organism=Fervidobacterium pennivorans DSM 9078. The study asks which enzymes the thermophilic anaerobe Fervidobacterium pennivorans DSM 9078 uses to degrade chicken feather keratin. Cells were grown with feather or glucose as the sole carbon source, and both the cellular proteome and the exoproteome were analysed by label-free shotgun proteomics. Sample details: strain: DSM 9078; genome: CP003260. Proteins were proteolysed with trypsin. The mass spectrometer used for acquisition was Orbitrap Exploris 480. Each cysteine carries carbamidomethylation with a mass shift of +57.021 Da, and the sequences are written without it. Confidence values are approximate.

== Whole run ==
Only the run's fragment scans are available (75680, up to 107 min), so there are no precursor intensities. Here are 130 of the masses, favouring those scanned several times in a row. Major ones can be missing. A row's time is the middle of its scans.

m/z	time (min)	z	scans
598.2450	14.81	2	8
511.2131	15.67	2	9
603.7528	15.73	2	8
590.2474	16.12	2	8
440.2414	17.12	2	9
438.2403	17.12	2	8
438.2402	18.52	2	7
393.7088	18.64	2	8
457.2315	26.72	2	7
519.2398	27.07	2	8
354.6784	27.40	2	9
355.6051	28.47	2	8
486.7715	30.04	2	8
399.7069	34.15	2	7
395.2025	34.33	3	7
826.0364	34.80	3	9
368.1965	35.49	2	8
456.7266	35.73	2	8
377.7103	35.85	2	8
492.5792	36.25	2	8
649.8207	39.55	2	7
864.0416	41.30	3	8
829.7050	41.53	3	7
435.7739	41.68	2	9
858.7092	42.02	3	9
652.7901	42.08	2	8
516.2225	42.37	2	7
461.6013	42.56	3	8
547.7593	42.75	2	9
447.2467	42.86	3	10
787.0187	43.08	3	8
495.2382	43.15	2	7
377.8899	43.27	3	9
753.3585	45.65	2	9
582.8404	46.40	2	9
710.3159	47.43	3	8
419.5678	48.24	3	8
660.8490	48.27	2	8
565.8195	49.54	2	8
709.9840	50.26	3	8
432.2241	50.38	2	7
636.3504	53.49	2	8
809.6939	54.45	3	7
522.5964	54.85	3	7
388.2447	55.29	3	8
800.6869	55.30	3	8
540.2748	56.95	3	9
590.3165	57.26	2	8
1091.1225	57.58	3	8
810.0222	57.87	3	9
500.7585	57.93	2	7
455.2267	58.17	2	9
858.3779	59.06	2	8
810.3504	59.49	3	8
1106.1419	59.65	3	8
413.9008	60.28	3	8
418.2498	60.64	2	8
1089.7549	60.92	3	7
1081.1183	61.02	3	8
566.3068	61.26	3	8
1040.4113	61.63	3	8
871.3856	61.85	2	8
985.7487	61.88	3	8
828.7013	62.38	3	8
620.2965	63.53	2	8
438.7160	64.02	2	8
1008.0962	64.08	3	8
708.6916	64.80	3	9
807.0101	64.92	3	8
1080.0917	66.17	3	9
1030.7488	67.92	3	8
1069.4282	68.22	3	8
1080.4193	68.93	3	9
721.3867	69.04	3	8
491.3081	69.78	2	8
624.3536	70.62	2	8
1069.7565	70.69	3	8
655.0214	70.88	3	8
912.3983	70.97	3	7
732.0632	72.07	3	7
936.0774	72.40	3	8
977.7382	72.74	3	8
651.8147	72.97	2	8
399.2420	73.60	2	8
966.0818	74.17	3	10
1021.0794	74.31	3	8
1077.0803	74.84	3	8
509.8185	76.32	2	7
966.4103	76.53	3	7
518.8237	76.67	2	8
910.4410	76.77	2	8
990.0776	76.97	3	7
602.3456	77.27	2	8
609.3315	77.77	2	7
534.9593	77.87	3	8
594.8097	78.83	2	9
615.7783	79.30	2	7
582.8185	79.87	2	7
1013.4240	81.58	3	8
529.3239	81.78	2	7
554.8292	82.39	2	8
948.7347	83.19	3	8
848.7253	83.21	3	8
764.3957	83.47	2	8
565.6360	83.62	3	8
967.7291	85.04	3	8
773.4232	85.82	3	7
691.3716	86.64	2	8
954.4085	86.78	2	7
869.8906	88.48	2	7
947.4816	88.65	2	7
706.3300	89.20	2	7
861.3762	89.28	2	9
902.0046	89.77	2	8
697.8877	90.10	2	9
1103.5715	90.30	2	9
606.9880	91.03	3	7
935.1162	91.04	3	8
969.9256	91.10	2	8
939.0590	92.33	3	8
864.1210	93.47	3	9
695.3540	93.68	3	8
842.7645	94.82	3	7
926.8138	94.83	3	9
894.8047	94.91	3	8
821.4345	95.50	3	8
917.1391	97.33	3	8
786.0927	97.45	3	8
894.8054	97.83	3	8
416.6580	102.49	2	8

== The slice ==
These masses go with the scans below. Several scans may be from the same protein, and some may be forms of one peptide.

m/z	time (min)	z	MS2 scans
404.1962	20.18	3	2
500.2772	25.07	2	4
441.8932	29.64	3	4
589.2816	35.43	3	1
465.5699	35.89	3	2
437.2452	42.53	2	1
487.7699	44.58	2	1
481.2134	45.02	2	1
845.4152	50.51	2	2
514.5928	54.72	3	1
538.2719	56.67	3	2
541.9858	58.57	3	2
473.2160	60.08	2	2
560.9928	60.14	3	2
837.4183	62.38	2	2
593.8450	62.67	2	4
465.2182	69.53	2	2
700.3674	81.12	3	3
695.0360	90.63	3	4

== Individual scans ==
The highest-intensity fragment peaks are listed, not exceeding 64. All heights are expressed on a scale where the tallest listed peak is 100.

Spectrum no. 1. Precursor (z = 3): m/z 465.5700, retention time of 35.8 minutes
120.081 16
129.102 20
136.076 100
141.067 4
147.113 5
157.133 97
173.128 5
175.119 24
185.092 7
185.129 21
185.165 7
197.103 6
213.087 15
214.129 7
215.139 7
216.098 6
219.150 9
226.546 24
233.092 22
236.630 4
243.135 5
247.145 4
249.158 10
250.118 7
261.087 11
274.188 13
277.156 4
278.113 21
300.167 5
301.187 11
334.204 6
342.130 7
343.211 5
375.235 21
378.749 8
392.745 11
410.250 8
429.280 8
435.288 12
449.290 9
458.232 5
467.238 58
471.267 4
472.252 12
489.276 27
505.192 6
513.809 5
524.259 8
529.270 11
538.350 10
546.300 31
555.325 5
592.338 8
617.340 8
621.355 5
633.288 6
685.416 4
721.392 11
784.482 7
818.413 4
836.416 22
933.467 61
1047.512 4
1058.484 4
First choice: ALYNPDEYKGPK
Assignment confidence: high
From: Aspartate 1-decarboxylase (panD, H9UDJ1)
Peak assignments:
129.102	y1-H2O
136.076	immonium Y
147.113	y1
157.133	a2
185.092	internal PD-CO
185.129	b2
213.087	internal PD
249.158	internal LY-CO
250.118	internal YN-CO
277.156	internal LY
278.113	internal YN
301.187	y3
342.130	internal PDE
429.280	y4
458.232	y8-H2O++
467.238	y8++
505.192	internal PDEY
524.259	y9++
633.288	internal PDEYK
721.392	y6
818.413	y7-H2O
836.416	y7
933.467	y8
1047.512	y9

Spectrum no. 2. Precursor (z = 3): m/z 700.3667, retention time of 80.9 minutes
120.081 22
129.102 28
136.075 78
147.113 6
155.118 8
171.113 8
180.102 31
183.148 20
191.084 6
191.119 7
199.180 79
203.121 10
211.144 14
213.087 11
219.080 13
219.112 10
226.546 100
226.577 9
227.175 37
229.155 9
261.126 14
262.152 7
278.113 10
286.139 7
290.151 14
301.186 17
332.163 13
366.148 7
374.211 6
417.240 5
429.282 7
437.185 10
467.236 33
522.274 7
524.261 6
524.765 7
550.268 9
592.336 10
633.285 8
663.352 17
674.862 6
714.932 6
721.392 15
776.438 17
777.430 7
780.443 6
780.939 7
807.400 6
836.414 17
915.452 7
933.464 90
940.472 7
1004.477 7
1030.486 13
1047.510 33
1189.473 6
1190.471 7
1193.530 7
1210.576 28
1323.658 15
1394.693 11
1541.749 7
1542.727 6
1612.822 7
Against scan 1, the neutral mass is about 704.39 Da heavier. Shared peaks include scan 1's y3, y4, y6, y7, y8, y8++, y9 and y9++.
First choice: IIIM[Oxidation]AFALYNPDEYKGPK
Assignment confidence: high
From: Aspartate 1-decarboxylase (panD, H9UDJ1)
Peak assignments:
120.081	immonium F
129.102	y1-H2O
136.075	immonium Y
147.113	y1
191.084	internal M[Oxidation]A-CO
191.119	internal AF-CO
199.180	a2
213.087	internal PD
219.080	internal M[Oxidation]A
219.112	internal AF
227.175	b2
261.126	internal IM[Oxidation]
278.113	internal YN
290.151	internal AFA
301.186	y3
332.163	internal IM[Oxidation]A
366.148	internal M[Oxidation]AF
374.211	internal IIM[Oxidation]
429.282	y4
437.185	internal M[Oxidation]AFA
467.236	y8++
524.261	y9++
524.765	y9++ iso1
592.336	y5
633.285	internal PDEYK
721.392	y6
776.438	b7
836.414	y7
915.452	y8-H2O
933.464	y8
1030.486	y9-NH3
1047.510	y9
1193.530	y10-NH3
1210.576	y10
1323.658	y11
1394.693	y12
1541.749	y13
1612.822	y14

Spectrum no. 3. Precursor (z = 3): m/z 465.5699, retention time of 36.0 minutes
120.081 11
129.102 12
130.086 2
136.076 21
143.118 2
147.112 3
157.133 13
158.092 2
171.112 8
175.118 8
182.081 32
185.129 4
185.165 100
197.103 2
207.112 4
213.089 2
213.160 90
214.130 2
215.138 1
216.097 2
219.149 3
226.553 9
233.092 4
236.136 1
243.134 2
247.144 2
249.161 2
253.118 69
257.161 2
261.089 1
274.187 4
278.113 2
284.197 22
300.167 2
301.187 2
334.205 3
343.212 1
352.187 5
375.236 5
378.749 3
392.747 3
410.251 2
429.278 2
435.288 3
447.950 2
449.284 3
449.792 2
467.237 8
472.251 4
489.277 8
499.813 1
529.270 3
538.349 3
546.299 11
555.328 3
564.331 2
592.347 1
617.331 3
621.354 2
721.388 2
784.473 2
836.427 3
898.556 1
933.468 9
Same precursor as scan 1 and at about the same time. The peaks in common include scan 1's b2, y1, y3, y4, y6, y7, y8 and y8++.
First choice: ALYNPDEYKGPK
Assignment confidence: fairly high
From: Aspartate 1-decarboxylase (panD, H9UDJ1)
Peak assignments:
129.102	y1-H2O
130.086	y1-NH3
136.076	immonium Y
147.112	y1
157.133	a2
185.129	b2
301.187	y3
352.187	y6-H2O++
429.278	y4
467.237	y8++
592.347	y5
721.388	y6
836.427	y7
933.468	y8

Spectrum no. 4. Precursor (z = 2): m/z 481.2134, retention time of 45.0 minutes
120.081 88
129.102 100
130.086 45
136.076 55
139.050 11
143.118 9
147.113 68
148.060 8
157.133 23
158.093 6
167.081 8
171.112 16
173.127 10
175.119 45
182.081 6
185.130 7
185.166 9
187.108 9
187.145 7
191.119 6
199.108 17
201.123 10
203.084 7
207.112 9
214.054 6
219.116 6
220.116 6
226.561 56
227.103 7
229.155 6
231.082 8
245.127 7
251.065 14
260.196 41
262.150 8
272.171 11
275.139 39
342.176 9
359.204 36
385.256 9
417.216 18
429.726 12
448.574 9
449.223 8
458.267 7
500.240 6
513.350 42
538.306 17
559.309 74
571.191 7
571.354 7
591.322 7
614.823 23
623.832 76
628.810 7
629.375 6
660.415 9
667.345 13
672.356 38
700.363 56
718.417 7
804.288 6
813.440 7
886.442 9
First choice: M[Oxidation]M[Oxidation]EFMLK
Assignment confidence: high
From: Aspartate 1-decarboxylase (panD, H9UDJ1)
Peak assignments:
120.081	immonium F
129.102	y1-H2O
130.086	y1-NH3
147.113	y1
231.082	b2-CH4SO
260.196	y2
538.306	y4
571.191	b4
667.345	y5

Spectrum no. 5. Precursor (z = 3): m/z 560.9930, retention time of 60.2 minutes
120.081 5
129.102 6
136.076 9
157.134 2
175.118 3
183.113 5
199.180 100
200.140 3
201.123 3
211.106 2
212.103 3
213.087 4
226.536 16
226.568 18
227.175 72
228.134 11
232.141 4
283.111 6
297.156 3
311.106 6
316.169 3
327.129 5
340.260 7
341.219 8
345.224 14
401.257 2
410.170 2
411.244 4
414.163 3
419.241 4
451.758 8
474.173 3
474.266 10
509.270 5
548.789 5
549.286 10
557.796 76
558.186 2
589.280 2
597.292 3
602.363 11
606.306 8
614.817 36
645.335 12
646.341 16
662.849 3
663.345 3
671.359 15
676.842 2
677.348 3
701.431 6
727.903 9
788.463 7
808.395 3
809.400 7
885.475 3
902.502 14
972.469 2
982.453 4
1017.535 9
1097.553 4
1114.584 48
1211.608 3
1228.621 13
First choice: IIILNPDNSVKEIRG
Assignment confidence: high
From: Aspartate 1-decarboxylase (panD, H9UDJ1)
Peak assignments:
199.180	a2
200.140	internal LN-CO
212.103	internal NP
213.087	internal PD
227.175	b2
228.134	internal LN
232.141	y2
327.129	internal NPD
340.260	b3
341.219	internal ILN
345.224	y3
414.163	internal PDNS
451.758	y8++
474.266	y4
509.270	y9++
548.789	y10-H2O++
549.286	y10-NH3++
557.796	y10++
602.363	y5
606.306	y11-NH3++
614.817	y11++
662.849	y12-NH3++
663.345	y12-NH3++ iso1
671.359	y12++
701.431	y6
727.903	y13++
788.463	y7
885.475	y8-NH3
902.502	y8
1017.535	y9
1097.553	y10-NH3
1114.584	y10
1211.608	y11-NH3
1228.621	y11
Probable second peptide in the scan: M[Oxidation]YYPEPFR (2+), giving y1 175.118, b2 311.106, y3 419.241, b3 474.173, y5 645.335, y6 808.395

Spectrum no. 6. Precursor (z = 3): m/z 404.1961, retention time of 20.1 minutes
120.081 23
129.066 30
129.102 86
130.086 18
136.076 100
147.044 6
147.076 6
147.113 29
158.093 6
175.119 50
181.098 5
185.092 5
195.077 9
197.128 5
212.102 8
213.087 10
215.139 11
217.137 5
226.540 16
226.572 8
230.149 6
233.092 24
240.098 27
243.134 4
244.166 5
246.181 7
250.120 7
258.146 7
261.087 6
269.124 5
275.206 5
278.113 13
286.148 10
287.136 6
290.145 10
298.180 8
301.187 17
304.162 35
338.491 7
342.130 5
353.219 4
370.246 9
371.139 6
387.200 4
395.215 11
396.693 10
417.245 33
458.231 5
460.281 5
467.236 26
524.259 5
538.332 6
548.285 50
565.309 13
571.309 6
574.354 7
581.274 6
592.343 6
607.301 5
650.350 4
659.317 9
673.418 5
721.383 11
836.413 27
Compared with scan 3, this peptide measures about 184.12 Da lighter. Recurring here: that scan's y1, y3, y5, y6, y7 and y8++.
First choice: YNPDEYKGPK
Assignment confidence: high
From: Aspartate 1-decarboxylase (panD, H9UDJ1)
Peak assignments:
129.102	y1-H2O
130.086	y1-NH3
136.076	immonium Y
147.113	y1
244.166	y2
250.120	a2
261.087	b2-NH3
278.113	b2
301.187	y3
342.130	internal PDE
458.231	y8-H2O++
467.236	y8++
524.259	y9++
592.343	y5
721.383	y6
836.413	y7

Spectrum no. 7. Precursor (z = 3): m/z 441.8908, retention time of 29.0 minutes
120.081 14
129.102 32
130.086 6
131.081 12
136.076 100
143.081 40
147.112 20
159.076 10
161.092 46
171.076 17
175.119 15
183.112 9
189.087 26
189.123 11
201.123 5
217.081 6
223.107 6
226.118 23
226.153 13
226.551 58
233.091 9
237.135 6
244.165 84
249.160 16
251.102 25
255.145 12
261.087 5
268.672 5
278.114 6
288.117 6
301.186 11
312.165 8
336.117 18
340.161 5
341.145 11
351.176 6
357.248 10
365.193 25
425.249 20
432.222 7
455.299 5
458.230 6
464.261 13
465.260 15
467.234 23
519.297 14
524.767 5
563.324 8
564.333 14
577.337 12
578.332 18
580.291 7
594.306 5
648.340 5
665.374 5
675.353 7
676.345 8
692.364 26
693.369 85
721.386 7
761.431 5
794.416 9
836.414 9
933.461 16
Relative to scan 3, the neutral mass is about 71.04 Da lighter. Shared peaks include that scan's y1, y3, y6, y7, y8 and y8++.
First choice: LYNPDEYKGPK
Assignment confidence: high
From: Aspartate 1-decarboxylase (panD, H9UDJ1)
Peak assignments:
129.102	y1-H2O
130.086	y1-NH3
136.076	immonium Y
147.112	y1
226.153	y2-H2O
244.165	y2
249.160	a2
301.186	y3
458.230	y8-H2O++
467.234	y8++
721.386	y6
836.414	y7
933.461	y8

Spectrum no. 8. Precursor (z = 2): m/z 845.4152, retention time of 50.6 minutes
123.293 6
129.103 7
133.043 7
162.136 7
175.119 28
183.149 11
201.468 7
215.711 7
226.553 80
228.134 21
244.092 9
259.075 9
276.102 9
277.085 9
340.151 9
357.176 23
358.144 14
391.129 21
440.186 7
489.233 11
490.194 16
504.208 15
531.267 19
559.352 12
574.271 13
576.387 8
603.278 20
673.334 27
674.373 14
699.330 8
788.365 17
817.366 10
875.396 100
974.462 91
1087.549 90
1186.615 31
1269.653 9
First choice: INEM[Oxidation]VLVSDVNNGNR
Assignment confidence: high
From: Aspartate 1-decarboxylase (panD, H9UDJ1)
Peak assignments:
175.119	y1
228.134	b2
244.092	internal NE
259.075	internal EM[Oxidation]-H2O
277.085	internal EM[Oxidation]
340.151	b3-NH3
357.176	b3
391.129	internal NEM[Oxidation]
490.194	internal NEM[Oxidation]V
504.208	b4
574.271	y5
603.278	b5
673.334	y6
699.330	b6-NH3
788.365	y7
875.396	y8
974.462	y9
1087.549	y10
1186.615	y11
1269.653	y12-CH4SO

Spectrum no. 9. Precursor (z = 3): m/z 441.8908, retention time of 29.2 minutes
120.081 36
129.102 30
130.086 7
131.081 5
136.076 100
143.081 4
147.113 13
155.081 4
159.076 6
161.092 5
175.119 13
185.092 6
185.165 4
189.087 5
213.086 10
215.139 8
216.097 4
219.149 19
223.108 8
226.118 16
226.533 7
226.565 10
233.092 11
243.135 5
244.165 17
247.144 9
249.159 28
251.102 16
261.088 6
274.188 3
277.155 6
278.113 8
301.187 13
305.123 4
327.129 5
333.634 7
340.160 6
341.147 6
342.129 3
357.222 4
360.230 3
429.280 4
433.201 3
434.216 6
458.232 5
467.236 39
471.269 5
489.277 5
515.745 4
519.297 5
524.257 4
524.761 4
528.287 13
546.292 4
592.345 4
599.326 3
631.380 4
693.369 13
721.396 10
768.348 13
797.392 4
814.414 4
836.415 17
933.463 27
The same precursor as scan 7 and at about the same time. Recurring here: scan 7's y1, y2, y3, y7, y8 and y8++.
First choice: LYNPDEYKGPK
Assignment confidence: high
From: Aspartate 1-decarboxylase (panD, H9UDJ1)
Peak assignments:
129.102	y1-H2O
130.086	y1-NH3
136.076	immonium Y
147.113	y1
155.081	internal GP
185.092	internal PD-CO
213.086	internal PD
244.165	y2
249.159	a2
277.155	b2
278.113	internal YN
301.187	y3
327.129	internal NPD
342.129	internal PDE
429.280	y4
458.232	y8-H2O++
467.236	y8++
515.745	y9-NH3++
524.257	y9++
524.761	y9++ iso1
592.345	y5
836.415	y7
933.463	y8

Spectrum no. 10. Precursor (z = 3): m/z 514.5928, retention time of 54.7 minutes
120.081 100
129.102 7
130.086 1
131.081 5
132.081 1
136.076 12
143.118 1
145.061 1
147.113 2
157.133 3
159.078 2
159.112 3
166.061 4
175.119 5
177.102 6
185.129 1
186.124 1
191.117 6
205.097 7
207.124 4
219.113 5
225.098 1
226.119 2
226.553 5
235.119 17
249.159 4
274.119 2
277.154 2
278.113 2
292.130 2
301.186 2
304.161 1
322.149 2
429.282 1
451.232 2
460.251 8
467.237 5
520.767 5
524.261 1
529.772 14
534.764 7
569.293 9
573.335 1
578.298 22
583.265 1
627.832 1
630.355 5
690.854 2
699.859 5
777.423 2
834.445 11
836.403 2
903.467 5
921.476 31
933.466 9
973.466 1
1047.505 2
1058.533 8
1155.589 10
Against scan 1, this peptide measures about 147.07 Da heavier. The peaks in common include that scan's y1, y3, y4, y8, y8++, y9 and y9++.
First choice: FALYNPDEYKGPK
Assignment confidence: fairly high
From: Aspartate 1-decarboxylase (panD, H9UDJ1)
Peak assignments:
120.081	immonium F
129.102	y1-H2O
130.086	y1-NH3
136.076	immonium Y
147.113	y1
191.117	a2
219.113	b2
301.186	y3
429.282	y4
467.237	y8++
524.261	y9++
933.466	y8
1047.505	y9

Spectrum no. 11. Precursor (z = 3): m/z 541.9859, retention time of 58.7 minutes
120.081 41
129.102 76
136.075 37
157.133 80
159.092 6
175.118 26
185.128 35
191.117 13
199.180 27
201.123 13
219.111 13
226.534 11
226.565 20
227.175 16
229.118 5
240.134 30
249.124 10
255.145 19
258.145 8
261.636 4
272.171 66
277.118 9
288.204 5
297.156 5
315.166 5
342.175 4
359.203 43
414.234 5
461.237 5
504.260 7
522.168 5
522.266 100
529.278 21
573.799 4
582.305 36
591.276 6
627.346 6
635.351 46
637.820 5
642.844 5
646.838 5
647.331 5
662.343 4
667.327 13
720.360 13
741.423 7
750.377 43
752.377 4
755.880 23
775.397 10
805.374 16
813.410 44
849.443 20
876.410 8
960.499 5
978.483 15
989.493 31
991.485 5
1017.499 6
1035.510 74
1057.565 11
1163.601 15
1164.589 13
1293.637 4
Relative to scan 5, the neutral mass is about 57.02 Da lighter. Shared peaks include that scan's b2. Shifted by that mass, divided by the ion's charge: that scan's y2 to 175.118 (y1 here), y3 to 288.204 (y2 here), y9 to 960.499 (y8 here), y10 to 1057.565 (y9 here), y10++ to 529.278 (y9++ here).
First choice: IIILNPDNSVKEIR
Assignment confidence: fairly high
From: Aspartate 1-decarboxylase (panD, H9UDJ1)
Peak assignments:
175.118	y1
199.180	a2
227.175	b2
288.204	y2
414.234	y7-H2O++
529.278	y9++
642.844	y11++
960.499	y8
1057.565	y9
Probable second peptide in the scan: LAFEKGEVDIYSPR (3+), giving b2 185.128, y2 272.171, y3 359.203, b4 461.237, y4 522.266, y5 635.351, y6 750.377, b7 775.397, y7 849.443, y8 978.483, b9 989.493, y9 1035.510, y10 1163.601

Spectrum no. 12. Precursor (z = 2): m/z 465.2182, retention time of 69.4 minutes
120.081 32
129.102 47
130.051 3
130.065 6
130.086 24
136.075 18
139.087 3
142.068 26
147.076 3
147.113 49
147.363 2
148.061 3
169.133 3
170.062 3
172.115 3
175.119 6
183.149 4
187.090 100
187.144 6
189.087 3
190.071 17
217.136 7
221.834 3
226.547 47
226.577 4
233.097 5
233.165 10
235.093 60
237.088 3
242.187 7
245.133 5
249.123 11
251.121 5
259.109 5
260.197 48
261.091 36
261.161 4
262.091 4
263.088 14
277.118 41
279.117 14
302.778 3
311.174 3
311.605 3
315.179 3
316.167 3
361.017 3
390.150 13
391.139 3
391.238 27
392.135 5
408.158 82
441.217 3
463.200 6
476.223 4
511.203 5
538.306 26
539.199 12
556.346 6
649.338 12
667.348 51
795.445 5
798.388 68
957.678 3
Relative to scan 4, this peptide measures about 31.99 Da lighter. Shared peaks include that scan's y1, y2, y4 and y5. Shifted by that mass: scan 4's b4 to 539.199.
First choice: MMEFMLK
Assignment confidence: high
From: Aspartate 1-decarboxylase (panD, H9UDJ1)
Peak assignments:
120.081	immonium F
129.102	y1-H2O
130.086	y1-NH3
147.113	y1
217.136	internal ML-CO
233.097	internal ME-CO
235.093	a2
242.187	y2-H2O
245.133	internal ML
249.123	internal EF-CO
251.121	internal FM-CO
259.109	internal EF-H2O
260.197	y2
261.091	internal ME
263.088	b2
277.118	internal EF
279.117	internal FM
390.150	internal MEF-H2O
391.238	y3
392.135	b3
408.158	internal MEF
511.203	a4
538.306	y4
539.199	b4
649.338	y5-H2O
667.348	y5
798.388	y6

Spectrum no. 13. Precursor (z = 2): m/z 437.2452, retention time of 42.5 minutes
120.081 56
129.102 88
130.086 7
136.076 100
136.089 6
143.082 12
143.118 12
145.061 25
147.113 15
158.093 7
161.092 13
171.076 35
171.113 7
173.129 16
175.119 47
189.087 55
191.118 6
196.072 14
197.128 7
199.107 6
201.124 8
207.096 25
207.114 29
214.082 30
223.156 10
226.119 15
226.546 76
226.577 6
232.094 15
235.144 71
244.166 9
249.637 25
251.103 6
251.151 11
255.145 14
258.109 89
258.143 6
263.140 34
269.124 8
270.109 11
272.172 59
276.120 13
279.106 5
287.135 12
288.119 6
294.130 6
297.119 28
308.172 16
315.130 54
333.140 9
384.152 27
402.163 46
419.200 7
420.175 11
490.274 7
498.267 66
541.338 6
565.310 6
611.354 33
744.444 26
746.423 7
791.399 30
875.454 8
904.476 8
First choice: YVIPEPR
Assignment confidence: fairly high
From: Aspartate 1-decarboxylase (panD, H9UDJ1)
Peak assignments:
136.076	immonium Y
158.093	y1-NH3
175.119	y1
235.144	a2
249.637	y4++
255.145	y2-NH3
263.140	b2
272.172	y2
498.267	y4
611.354	y5

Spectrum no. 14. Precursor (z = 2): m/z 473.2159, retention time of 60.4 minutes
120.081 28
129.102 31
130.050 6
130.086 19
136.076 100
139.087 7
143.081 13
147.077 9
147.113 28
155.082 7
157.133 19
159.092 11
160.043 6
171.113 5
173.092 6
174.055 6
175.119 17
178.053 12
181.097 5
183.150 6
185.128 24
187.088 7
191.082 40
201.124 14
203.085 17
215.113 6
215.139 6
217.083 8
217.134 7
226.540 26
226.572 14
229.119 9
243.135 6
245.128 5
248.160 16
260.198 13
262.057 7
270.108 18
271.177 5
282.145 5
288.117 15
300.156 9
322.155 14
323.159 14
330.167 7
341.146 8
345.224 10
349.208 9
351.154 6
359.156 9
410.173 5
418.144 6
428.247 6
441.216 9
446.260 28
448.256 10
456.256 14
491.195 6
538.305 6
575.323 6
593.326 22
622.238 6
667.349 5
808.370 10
Compared with scan 4, this peptide measures about 16.00 Da lighter. The peaks in common include scan 4's y1, y2, y4 and y5.
First choice: MM[Oxidation]EFMLK
Assignment confidence: low
Also possible: M[Oxidation]MEFMLK - very low
Positional isomers that this scan does not fully resolve.
From: Aspartate 1-decarboxylase (panD, H9UDJ1)
Peak assignments, assuming the first:
120.081	immonium F
129.102	y1-H2O
130.086	y1-NH3
147.113	y1
260.198	y2
441.216	prec-CH4SO++
491.195	b4-CH4SO
538.305	y4
622.238	b5-CH4SO
667.349	y5

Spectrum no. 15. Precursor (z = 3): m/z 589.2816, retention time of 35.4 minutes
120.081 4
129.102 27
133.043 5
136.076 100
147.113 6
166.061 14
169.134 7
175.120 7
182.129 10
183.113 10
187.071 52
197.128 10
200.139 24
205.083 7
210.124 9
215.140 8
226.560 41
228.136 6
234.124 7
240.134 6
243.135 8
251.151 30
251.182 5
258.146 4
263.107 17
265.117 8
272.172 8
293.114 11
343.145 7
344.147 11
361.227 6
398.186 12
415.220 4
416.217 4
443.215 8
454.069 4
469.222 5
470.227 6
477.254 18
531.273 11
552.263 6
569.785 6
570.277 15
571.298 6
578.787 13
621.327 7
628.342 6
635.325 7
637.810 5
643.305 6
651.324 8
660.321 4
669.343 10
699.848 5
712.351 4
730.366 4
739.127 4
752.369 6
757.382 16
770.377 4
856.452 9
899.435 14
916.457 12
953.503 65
First choice: IHM[Oxidation]ATVTEKEIEYEG
Assignment confidence: high
From: Aspartate 1-decarboxylase (panD, H9UDJ1)
Peak assignments:
136.076	immonium Y
187.071	y2-H2O
205.083	y2
251.151	b2
398.186	b3
469.222	b4
552.263	b5-H2O
569.785	b10-H2O++
570.277	b5
578.787	b10++
635.325	b11++
651.324	b6-H2O
669.343	b6
699.848	b12++
752.369	b7-H2O
770.377	b7
899.435	b8

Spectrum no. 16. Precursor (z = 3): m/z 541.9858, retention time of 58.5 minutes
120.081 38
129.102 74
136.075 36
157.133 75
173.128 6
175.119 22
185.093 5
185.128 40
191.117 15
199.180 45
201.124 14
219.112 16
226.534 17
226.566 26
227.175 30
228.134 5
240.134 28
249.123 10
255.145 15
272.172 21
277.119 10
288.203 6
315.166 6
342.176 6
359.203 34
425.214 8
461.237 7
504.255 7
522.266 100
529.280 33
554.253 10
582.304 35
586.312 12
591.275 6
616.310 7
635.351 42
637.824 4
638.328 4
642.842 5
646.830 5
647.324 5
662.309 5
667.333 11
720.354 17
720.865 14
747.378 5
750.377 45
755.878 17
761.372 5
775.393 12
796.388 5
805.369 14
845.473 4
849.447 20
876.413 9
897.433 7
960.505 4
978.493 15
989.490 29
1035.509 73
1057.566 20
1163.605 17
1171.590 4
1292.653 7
Same precursor as scan 11 and at about the same time. Recurring here: that scan's b2, y1, y2, y8, y9, y9++ and y11++.
First choice: IIILNPDNSVKEIR
Assignment confidence: fairly high
From: Aspartate 1-decarboxylase (panD, H9UDJ1)
Peak assignments:
175.119	y1
199.180	a2
227.175	b2
288.203	y2
529.280	y9++
586.312	y10++
642.842	y11++
845.473	y7
960.505	y8
1057.566	y9
1171.590	y10
Probable second peptide in the scan: LAFEKGEVDIYSPR (3+), giving b2 185.128, y2 272.172, y3 359.203, b4 461.237, y4 522.266, y5 635.351, y6 750.377, b7 775.393, y7 849.447, b9 989.490, y9 1035.509, y10 1163.605

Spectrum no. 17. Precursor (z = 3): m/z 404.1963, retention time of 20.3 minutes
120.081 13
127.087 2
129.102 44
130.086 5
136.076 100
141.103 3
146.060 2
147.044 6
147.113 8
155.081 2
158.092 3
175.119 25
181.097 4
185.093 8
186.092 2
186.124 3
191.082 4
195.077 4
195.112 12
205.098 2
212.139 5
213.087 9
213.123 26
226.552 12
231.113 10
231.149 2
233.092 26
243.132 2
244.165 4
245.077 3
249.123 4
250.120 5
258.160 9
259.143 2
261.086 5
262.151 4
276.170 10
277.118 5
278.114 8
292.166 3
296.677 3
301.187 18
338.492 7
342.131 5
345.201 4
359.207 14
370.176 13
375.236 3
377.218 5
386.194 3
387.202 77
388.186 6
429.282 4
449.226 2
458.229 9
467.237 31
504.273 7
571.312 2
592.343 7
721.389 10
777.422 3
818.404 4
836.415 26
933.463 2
Same precursor as scan 6 and at about the same time. Recurring here: that scan's b2, y1, y2, y3, y5, y6, y7 and y8++.
First choice: YNPDEYKGPK
Assignment confidence: high
From: Aspartate 1-decarboxylase (panD, H9UDJ1)
Peak assignments:
129.102	y1-H2O
130.086	y1-NH3
136.076	immonium Y
147.113	y1
244.165	y2
250.120	a2
261.086	b2-NH3
278.114	b2
296.677	y5++
301.187	y3
342.131	internal PDE
429.282	y4
458.229	y8-H2O++
467.237	y8++
592.343	y5
721.389	y6
818.404	y7-H2O
836.415	y7
933.463	y8

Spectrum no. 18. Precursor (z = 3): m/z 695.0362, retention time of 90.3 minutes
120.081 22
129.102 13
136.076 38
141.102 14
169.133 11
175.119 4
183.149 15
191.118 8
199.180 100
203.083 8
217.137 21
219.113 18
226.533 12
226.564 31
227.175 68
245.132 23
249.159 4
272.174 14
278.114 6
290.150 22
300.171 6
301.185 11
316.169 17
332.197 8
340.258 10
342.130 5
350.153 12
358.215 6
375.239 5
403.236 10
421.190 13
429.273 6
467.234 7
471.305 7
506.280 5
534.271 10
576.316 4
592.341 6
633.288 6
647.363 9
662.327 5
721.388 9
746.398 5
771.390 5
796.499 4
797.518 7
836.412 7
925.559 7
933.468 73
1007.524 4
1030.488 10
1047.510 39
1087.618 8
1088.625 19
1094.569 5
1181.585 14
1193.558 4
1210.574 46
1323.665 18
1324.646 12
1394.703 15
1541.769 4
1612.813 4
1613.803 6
Against scan 2, the neutral mass is about 15.99 Da lighter. The peaks in common include that scan's y8, y8++, y9, y10, y11, y12, y13 and y14.
First choice: IIIMAFALYNPDEYKGPK
Assignment confidence: high
From: Aspartate 1-decarboxylase (panD, H9UDJ1)
Peak assignments:
120.081	immonium F
129.102	y1-H2O
136.076	immonium Y
191.118	internal AF-CO
199.180	a2
203.083	internal MA
217.137	internal IM-CO
219.113	internal AF
227.175	b2
245.132	internal IM
278.114	internal YN
290.150	internal AFA
301.185	y3
316.169	internal IMA
332.197	internal FAL
340.258	b3
342.130	internal PDE
350.153	internal MAF
358.215	internal IIM
403.236	internal AFAL
421.190	internal MAFA
467.234	y8++
471.305	b4
592.341	y5
633.288	internal PDEYK
662.327	y11++
721.388	y6
771.390	y13++
836.412	y7
933.468	y8
1030.488	y9-NH3
1047.510	y9
1193.558	y10-NH3
1210.574	y10
1323.665	y11
1394.703	y12
1541.769	y13
1612.813	y14
1613.803	y14 iso1

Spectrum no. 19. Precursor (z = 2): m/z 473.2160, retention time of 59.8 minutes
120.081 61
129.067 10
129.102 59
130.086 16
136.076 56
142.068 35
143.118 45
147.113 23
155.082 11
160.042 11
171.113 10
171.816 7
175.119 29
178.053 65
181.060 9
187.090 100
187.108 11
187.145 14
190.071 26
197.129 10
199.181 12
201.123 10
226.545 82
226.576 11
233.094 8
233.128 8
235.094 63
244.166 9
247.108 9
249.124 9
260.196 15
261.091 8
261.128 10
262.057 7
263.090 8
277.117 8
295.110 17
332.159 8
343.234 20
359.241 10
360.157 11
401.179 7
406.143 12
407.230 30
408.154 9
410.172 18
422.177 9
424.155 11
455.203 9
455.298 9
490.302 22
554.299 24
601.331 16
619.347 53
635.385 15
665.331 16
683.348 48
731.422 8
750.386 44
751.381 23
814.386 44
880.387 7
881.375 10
Relative to scan 12, this peptide measures about 16.00 Da heavier. Shared peaks include that scan's b2, y1 and y2. Moved by the same mass: that scan's y3 to 407.230, y4 to 554.299, y5 to 683.348, y6 to 814.386.
First choice: MMEFM[Oxidation]LK
Assignment confidence: high
From: Aspartate 1-decarboxylase (panD, H9UDJ1)
Peak assignments:
120.081	immonium F
129.102	y1-H2O
130.086	y1-NH3
147.113	y1
235.094	a2
260.196	y2
263.090	b2
343.234	y3-CH4SO
406.143	internal EFM[Oxidation]-H2O
407.230	y3
424.155	internal EFM[Oxidation]
490.302	y4-CH4SO
554.299	y4
619.347	y5-CH4SO
665.331	y5-H2O
683.348	y5
750.386	y6-CH4SO
814.386	y6

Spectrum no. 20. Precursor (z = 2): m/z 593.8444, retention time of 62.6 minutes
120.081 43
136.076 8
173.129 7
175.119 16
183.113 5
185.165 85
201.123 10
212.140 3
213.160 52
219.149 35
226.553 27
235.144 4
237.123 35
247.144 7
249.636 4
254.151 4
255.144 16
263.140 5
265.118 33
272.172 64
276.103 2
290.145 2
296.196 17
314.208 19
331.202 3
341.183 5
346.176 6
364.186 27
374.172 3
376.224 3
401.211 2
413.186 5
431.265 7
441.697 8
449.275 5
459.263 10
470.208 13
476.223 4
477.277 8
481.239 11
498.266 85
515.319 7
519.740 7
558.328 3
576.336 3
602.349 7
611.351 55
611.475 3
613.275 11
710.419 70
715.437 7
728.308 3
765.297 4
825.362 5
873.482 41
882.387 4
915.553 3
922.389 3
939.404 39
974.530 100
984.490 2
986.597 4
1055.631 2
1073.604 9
Against scan 13, the neutral mass is about 313.20 Da heavier. Shared peaks include that scan's y1, y2, y4 and y5. Shifted by that mass: scan 13's b2 to 576.336 (b5 here).
First choice: LVTYVIPEPR
Assignment confidence: high
From: Aspartate 1-decarboxylase (panD, H9UDJ1)
Peak assignments:
136.076	immonium Y
173.129	internal VT-CO
175.119	y1
183.113	internal VT-H2O
185.165	a2
201.123	internal VT
213.160	b2
235.144	internal YV-CO
237.123	internal TY-CO
255.144	y2-NH3
263.140	internal YV
265.118	internal TY
272.172	y2
296.196	b3-H2O
314.208	b3
346.176	internal VTY-H2O
364.186	internal VTY
376.224	internal YVI
401.211	y3
459.263	b4-H2O
481.239	y4-NH3
498.266	y4
558.328	b5-H2O
576.336	b5
611.351	y5
710.419	y6
873.482	y7
974.530	y8
1073.604	y9

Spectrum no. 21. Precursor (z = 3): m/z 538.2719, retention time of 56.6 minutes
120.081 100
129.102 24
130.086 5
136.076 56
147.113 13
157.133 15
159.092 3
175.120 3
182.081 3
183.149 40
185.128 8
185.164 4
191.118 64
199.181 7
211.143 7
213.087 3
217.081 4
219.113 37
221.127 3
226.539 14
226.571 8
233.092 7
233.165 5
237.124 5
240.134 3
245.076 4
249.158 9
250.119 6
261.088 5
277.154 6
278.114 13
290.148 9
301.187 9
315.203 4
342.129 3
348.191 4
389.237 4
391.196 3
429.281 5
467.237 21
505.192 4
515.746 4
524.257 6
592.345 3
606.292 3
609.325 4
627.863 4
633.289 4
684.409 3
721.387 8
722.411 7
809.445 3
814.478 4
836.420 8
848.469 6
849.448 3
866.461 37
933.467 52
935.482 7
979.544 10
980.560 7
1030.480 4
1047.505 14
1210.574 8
Compared with scan 10, this peptide measures about 71.04 Da heavier. Recurring here: that scan's y1, y3, y4, y8, y8++, y9 and y9++. Moved by the same mass: that scan's b2 to 290.148 (b3 here).
First choice: AFALYNPDEYKGPK
Assignment confidence: high
From: Aspartate 1-decarboxylase (panD, H9UDJ1)
Peak assignments:
120.081	immonium F
129.102	y1-H2O
130.086	y1-NH3
136.076	immonium Y
147.113	y1
157.133	internal AL-CO
185.128	internal AL
191.118	a2
213.087	internal PD
217.081	internal DE-CO
219.113	b2
245.076	internal DE
249.158	internal LY-CO
250.119	internal YN-CO
277.154	internal LY
278.114	internal YN
290.148	b3
301.187	y3
342.129	internal PDE
348.191	internal ALY
391.196	internal LYN
429.281	y4
467.237	y8++
505.192	internal PDEY
515.746	y9-NH3++
524.257	y9++
592.345	y5
633.289	internal PDEYK
721.387	y6
836.420	y7
933.467	y8
1030.480	y9-NH3
1047.505	y9
1210.574	y10

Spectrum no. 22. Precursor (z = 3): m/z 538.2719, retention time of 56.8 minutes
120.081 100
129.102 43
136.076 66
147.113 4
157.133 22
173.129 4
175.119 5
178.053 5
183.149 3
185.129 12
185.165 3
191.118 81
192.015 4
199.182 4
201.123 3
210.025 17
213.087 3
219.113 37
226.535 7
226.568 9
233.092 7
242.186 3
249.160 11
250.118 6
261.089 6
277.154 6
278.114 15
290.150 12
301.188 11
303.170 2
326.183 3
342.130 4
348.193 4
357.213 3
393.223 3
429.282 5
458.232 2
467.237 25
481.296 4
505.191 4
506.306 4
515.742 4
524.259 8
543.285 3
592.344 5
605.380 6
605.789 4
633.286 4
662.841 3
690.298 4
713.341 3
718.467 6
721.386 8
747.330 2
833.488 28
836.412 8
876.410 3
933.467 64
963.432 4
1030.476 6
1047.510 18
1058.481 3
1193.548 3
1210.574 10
The same precursor as scan 21 and at about the same time. Shared peaks include that scan's y5, y6, y7, y8, y8++, y9, y9++ and y10.
First choice: AFALYNPDEYKGPK
Assignment confidence: high
From: Aspartate 1-decarboxylase (panD, H9UDJ1)
Peak assignments:
120.081	immonium F
129.102	y1-H2O
136.076	immonium Y
147.113	y1
157.133	internal AL-CO
185.129	internal AL
191.118	a2
213.087	internal PD
219.113	b2
249.160	internal LY-CO
250.118	internal YN-CO
277.154	internal LY
278.114	internal YN
290.150	b3
301.188	y3
342.130	internal PDE
348.193	internal ALY
429.282	y4
458.232	y8-H2O++
467.237	y8++
505.191	internal PDEY
515.742	y9-NH3++
524.259	y9++
592.344	y5
605.789	y10++
633.286	internal PDEYK
721.386	y6
836.412	y7
933.467	y8
1030.476	y9-NH3
1047.510	y9
1193.548	y10-NH3
1210.574	y10

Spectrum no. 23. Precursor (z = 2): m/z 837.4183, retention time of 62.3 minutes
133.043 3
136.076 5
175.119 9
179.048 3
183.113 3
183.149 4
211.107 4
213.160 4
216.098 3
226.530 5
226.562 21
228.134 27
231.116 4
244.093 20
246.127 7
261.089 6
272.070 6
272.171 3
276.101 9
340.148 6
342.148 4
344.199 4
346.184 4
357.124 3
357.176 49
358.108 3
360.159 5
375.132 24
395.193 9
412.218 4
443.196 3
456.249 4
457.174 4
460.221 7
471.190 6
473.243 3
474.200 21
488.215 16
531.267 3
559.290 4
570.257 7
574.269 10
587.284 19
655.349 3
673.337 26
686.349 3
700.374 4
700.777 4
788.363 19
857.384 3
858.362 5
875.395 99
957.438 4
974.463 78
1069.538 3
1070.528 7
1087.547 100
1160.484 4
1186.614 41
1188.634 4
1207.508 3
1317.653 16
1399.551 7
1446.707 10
Against scan 8, this peptide measures about 15.99 Da lighter. The peaks in common include scan 8's y1, y5, y6, y7, y8, y9, y10 and y11. Moved by the same mass: scan 8's b4 to 488.215, b5 to 587.284.
First choice: INEMVLVSDVNNGNR
Assignment confidence: high
From: Aspartate 1-decarboxylase (panD, H9UDJ1)
Peak assignments:
175.119	y1
211.107	b2-NH3
213.160	internal VL
216.098	internal NE-CO
228.134	b2
231.116	internal MV
244.093	internal NE
261.089	internal EM
340.148	b3-NH3
342.148	internal EMV-H2O
344.199	internal MVL
346.184	y3
357.124	internal NEM-H2O
357.176	b3
360.159	internal EMV
375.132	internal NEM
443.196	y4-NH3
460.221	y4
471.190	b4-NH3
473.243	internal EMVL
474.200	internal NEMV
488.215	b4
559.290	a5
570.257	b5-NH3
574.269	y5
587.284	b5
673.337	y6
700.374	b6
788.363	y7
857.384	y8-H2O
858.362	y8-NH3
875.395	y8
957.438	y9-NH3
974.463	y9
1069.538	y10-H2O
1070.528	y10-NH3
1087.547	y10
1186.614	y11
1317.653	y12
1446.707	y13

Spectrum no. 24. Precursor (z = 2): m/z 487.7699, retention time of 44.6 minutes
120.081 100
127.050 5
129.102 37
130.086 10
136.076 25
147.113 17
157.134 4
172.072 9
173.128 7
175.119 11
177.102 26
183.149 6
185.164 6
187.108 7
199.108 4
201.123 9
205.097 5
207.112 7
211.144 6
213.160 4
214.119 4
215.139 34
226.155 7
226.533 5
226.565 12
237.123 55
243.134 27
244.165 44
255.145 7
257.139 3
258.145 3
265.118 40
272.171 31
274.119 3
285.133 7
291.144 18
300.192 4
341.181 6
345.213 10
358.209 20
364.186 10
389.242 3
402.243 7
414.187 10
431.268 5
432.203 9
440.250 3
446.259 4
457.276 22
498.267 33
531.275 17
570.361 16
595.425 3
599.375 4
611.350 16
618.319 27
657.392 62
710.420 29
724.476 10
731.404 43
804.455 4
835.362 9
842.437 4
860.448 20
Compared with scan 13, the neutral mass is about 101.05 Da heavier. Shared peaks include that scan's y1, y2, y4 and y5. Moved by the same mass: that scan's b2 to 364.186 (b3 here).
First choice: TYVIPEPR
Assignment confidence: high
From: Aspartate 1-decarboxylase (panD, H9UDJ1)
Peak assignments:
136.076	immonium Y
175.119	y1
237.123	a2
255.145	y2-NH3
265.118	b2
272.171	y2
364.186	b3
498.267	y4
611.350	y5
710.420	y6

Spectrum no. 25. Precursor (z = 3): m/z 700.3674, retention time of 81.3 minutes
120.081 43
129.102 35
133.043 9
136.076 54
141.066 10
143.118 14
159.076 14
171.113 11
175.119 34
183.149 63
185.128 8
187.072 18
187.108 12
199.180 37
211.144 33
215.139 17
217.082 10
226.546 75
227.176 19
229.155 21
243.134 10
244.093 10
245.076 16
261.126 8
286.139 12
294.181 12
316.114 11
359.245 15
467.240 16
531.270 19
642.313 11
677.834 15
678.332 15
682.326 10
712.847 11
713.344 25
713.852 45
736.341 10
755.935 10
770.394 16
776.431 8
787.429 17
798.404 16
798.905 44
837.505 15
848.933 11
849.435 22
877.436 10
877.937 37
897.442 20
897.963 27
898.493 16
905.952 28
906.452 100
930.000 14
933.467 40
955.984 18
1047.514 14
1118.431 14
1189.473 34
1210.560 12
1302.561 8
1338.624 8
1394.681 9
The same precursor as scan 2 and at about the same time. Recurring here: that scan's b2, b7, y8, y8++, y9, y10 and y12.
First choice: IIIM[Oxidation]AFALYNPDEYKGPK
Assignment confidence: fairly high
From: Aspartate 1-decarboxylase (panD, H9UDJ1)
Peak assignments:
120.081	immonium F
129.102	y1-H2O
136.076	immonium Y
199.180	a2
227.176	b2
467.240	y8++
776.431	b7
798.404	y14-NH3++
933.467	y8
1047.514	y9
1210.560	y10
1394.681	y12

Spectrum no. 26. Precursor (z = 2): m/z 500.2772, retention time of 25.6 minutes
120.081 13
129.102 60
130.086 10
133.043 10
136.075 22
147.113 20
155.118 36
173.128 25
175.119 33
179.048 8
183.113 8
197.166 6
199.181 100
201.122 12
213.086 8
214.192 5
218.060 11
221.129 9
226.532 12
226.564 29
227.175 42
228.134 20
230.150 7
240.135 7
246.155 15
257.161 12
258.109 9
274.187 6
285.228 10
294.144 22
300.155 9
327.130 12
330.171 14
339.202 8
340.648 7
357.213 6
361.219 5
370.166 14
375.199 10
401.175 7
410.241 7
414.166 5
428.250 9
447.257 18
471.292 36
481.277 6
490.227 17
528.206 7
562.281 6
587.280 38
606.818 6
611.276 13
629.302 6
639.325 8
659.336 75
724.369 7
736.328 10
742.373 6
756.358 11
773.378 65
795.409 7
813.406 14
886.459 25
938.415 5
First choice: ILNPDNSVK
Assignment confidence: high
From: Aspartate 1-decarboxylase (panD, H9UDJ1)
Peak assignments:
129.102	y1-H2O
130.086	y1-NH3
147.113	y1
199.181	a2
227.175	b2
327.130	internal NPD
330.171	y6++
447.257	y4
562.281	y5
659.336	y6
756.358	y7-NH3
773.378	y7
886.459	y8

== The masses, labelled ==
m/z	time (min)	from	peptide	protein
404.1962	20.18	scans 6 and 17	YNPDEYKGPK	panD
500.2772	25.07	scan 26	ILNPDNSVK	panD
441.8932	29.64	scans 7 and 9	LYNPDEYKGPK	panD
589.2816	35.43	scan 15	IHM[Oxidation]ATVTEKEIEYEG	panD
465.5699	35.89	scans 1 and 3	ALYNPDEYKGPK	panD
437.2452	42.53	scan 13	YVIPEPR	panD
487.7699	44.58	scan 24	TYVIPEPR	panD
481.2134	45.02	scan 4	M[Oxidation]M[Oxidation]EFMLK	panD
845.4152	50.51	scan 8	INEM[Oxidation]VLVSDVNNGNR	panD
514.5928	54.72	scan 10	FALYNPDEYKGPK	panD
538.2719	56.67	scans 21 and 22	AFALYNPDEYKGPK	panD
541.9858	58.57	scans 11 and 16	IIILNPDNSVKEIR	panD
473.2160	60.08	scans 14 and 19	MMEFM[Oxidation]LK	panD
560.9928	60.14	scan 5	IIILNPDNSVKEIRG	panD
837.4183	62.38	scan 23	INEMVLVSDVNNGNR	panD
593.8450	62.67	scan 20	LVTYVIPEPR	panD
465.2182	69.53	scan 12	MMEFMLK	panD
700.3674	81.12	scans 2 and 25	IIIM[Oxidation]AFALYNPDEYKGPK	panD
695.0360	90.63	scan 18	IIIMAFALYNPDEYKGPK	panD

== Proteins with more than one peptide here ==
- Scans 1, 2, 3, 4, 5, 6, 7, 8, 9, 10, 11, 12, 13, 14, 15, 16, 17, 18, 19, 20, 21, 22, 23, 24, 25 and 26: 15 peptides of Aspartate 1-decarboxylase (panD, H9UDJ1). These scans cover residues 1-7, 10-24, 40-64 and 85-117 of its 117 residues.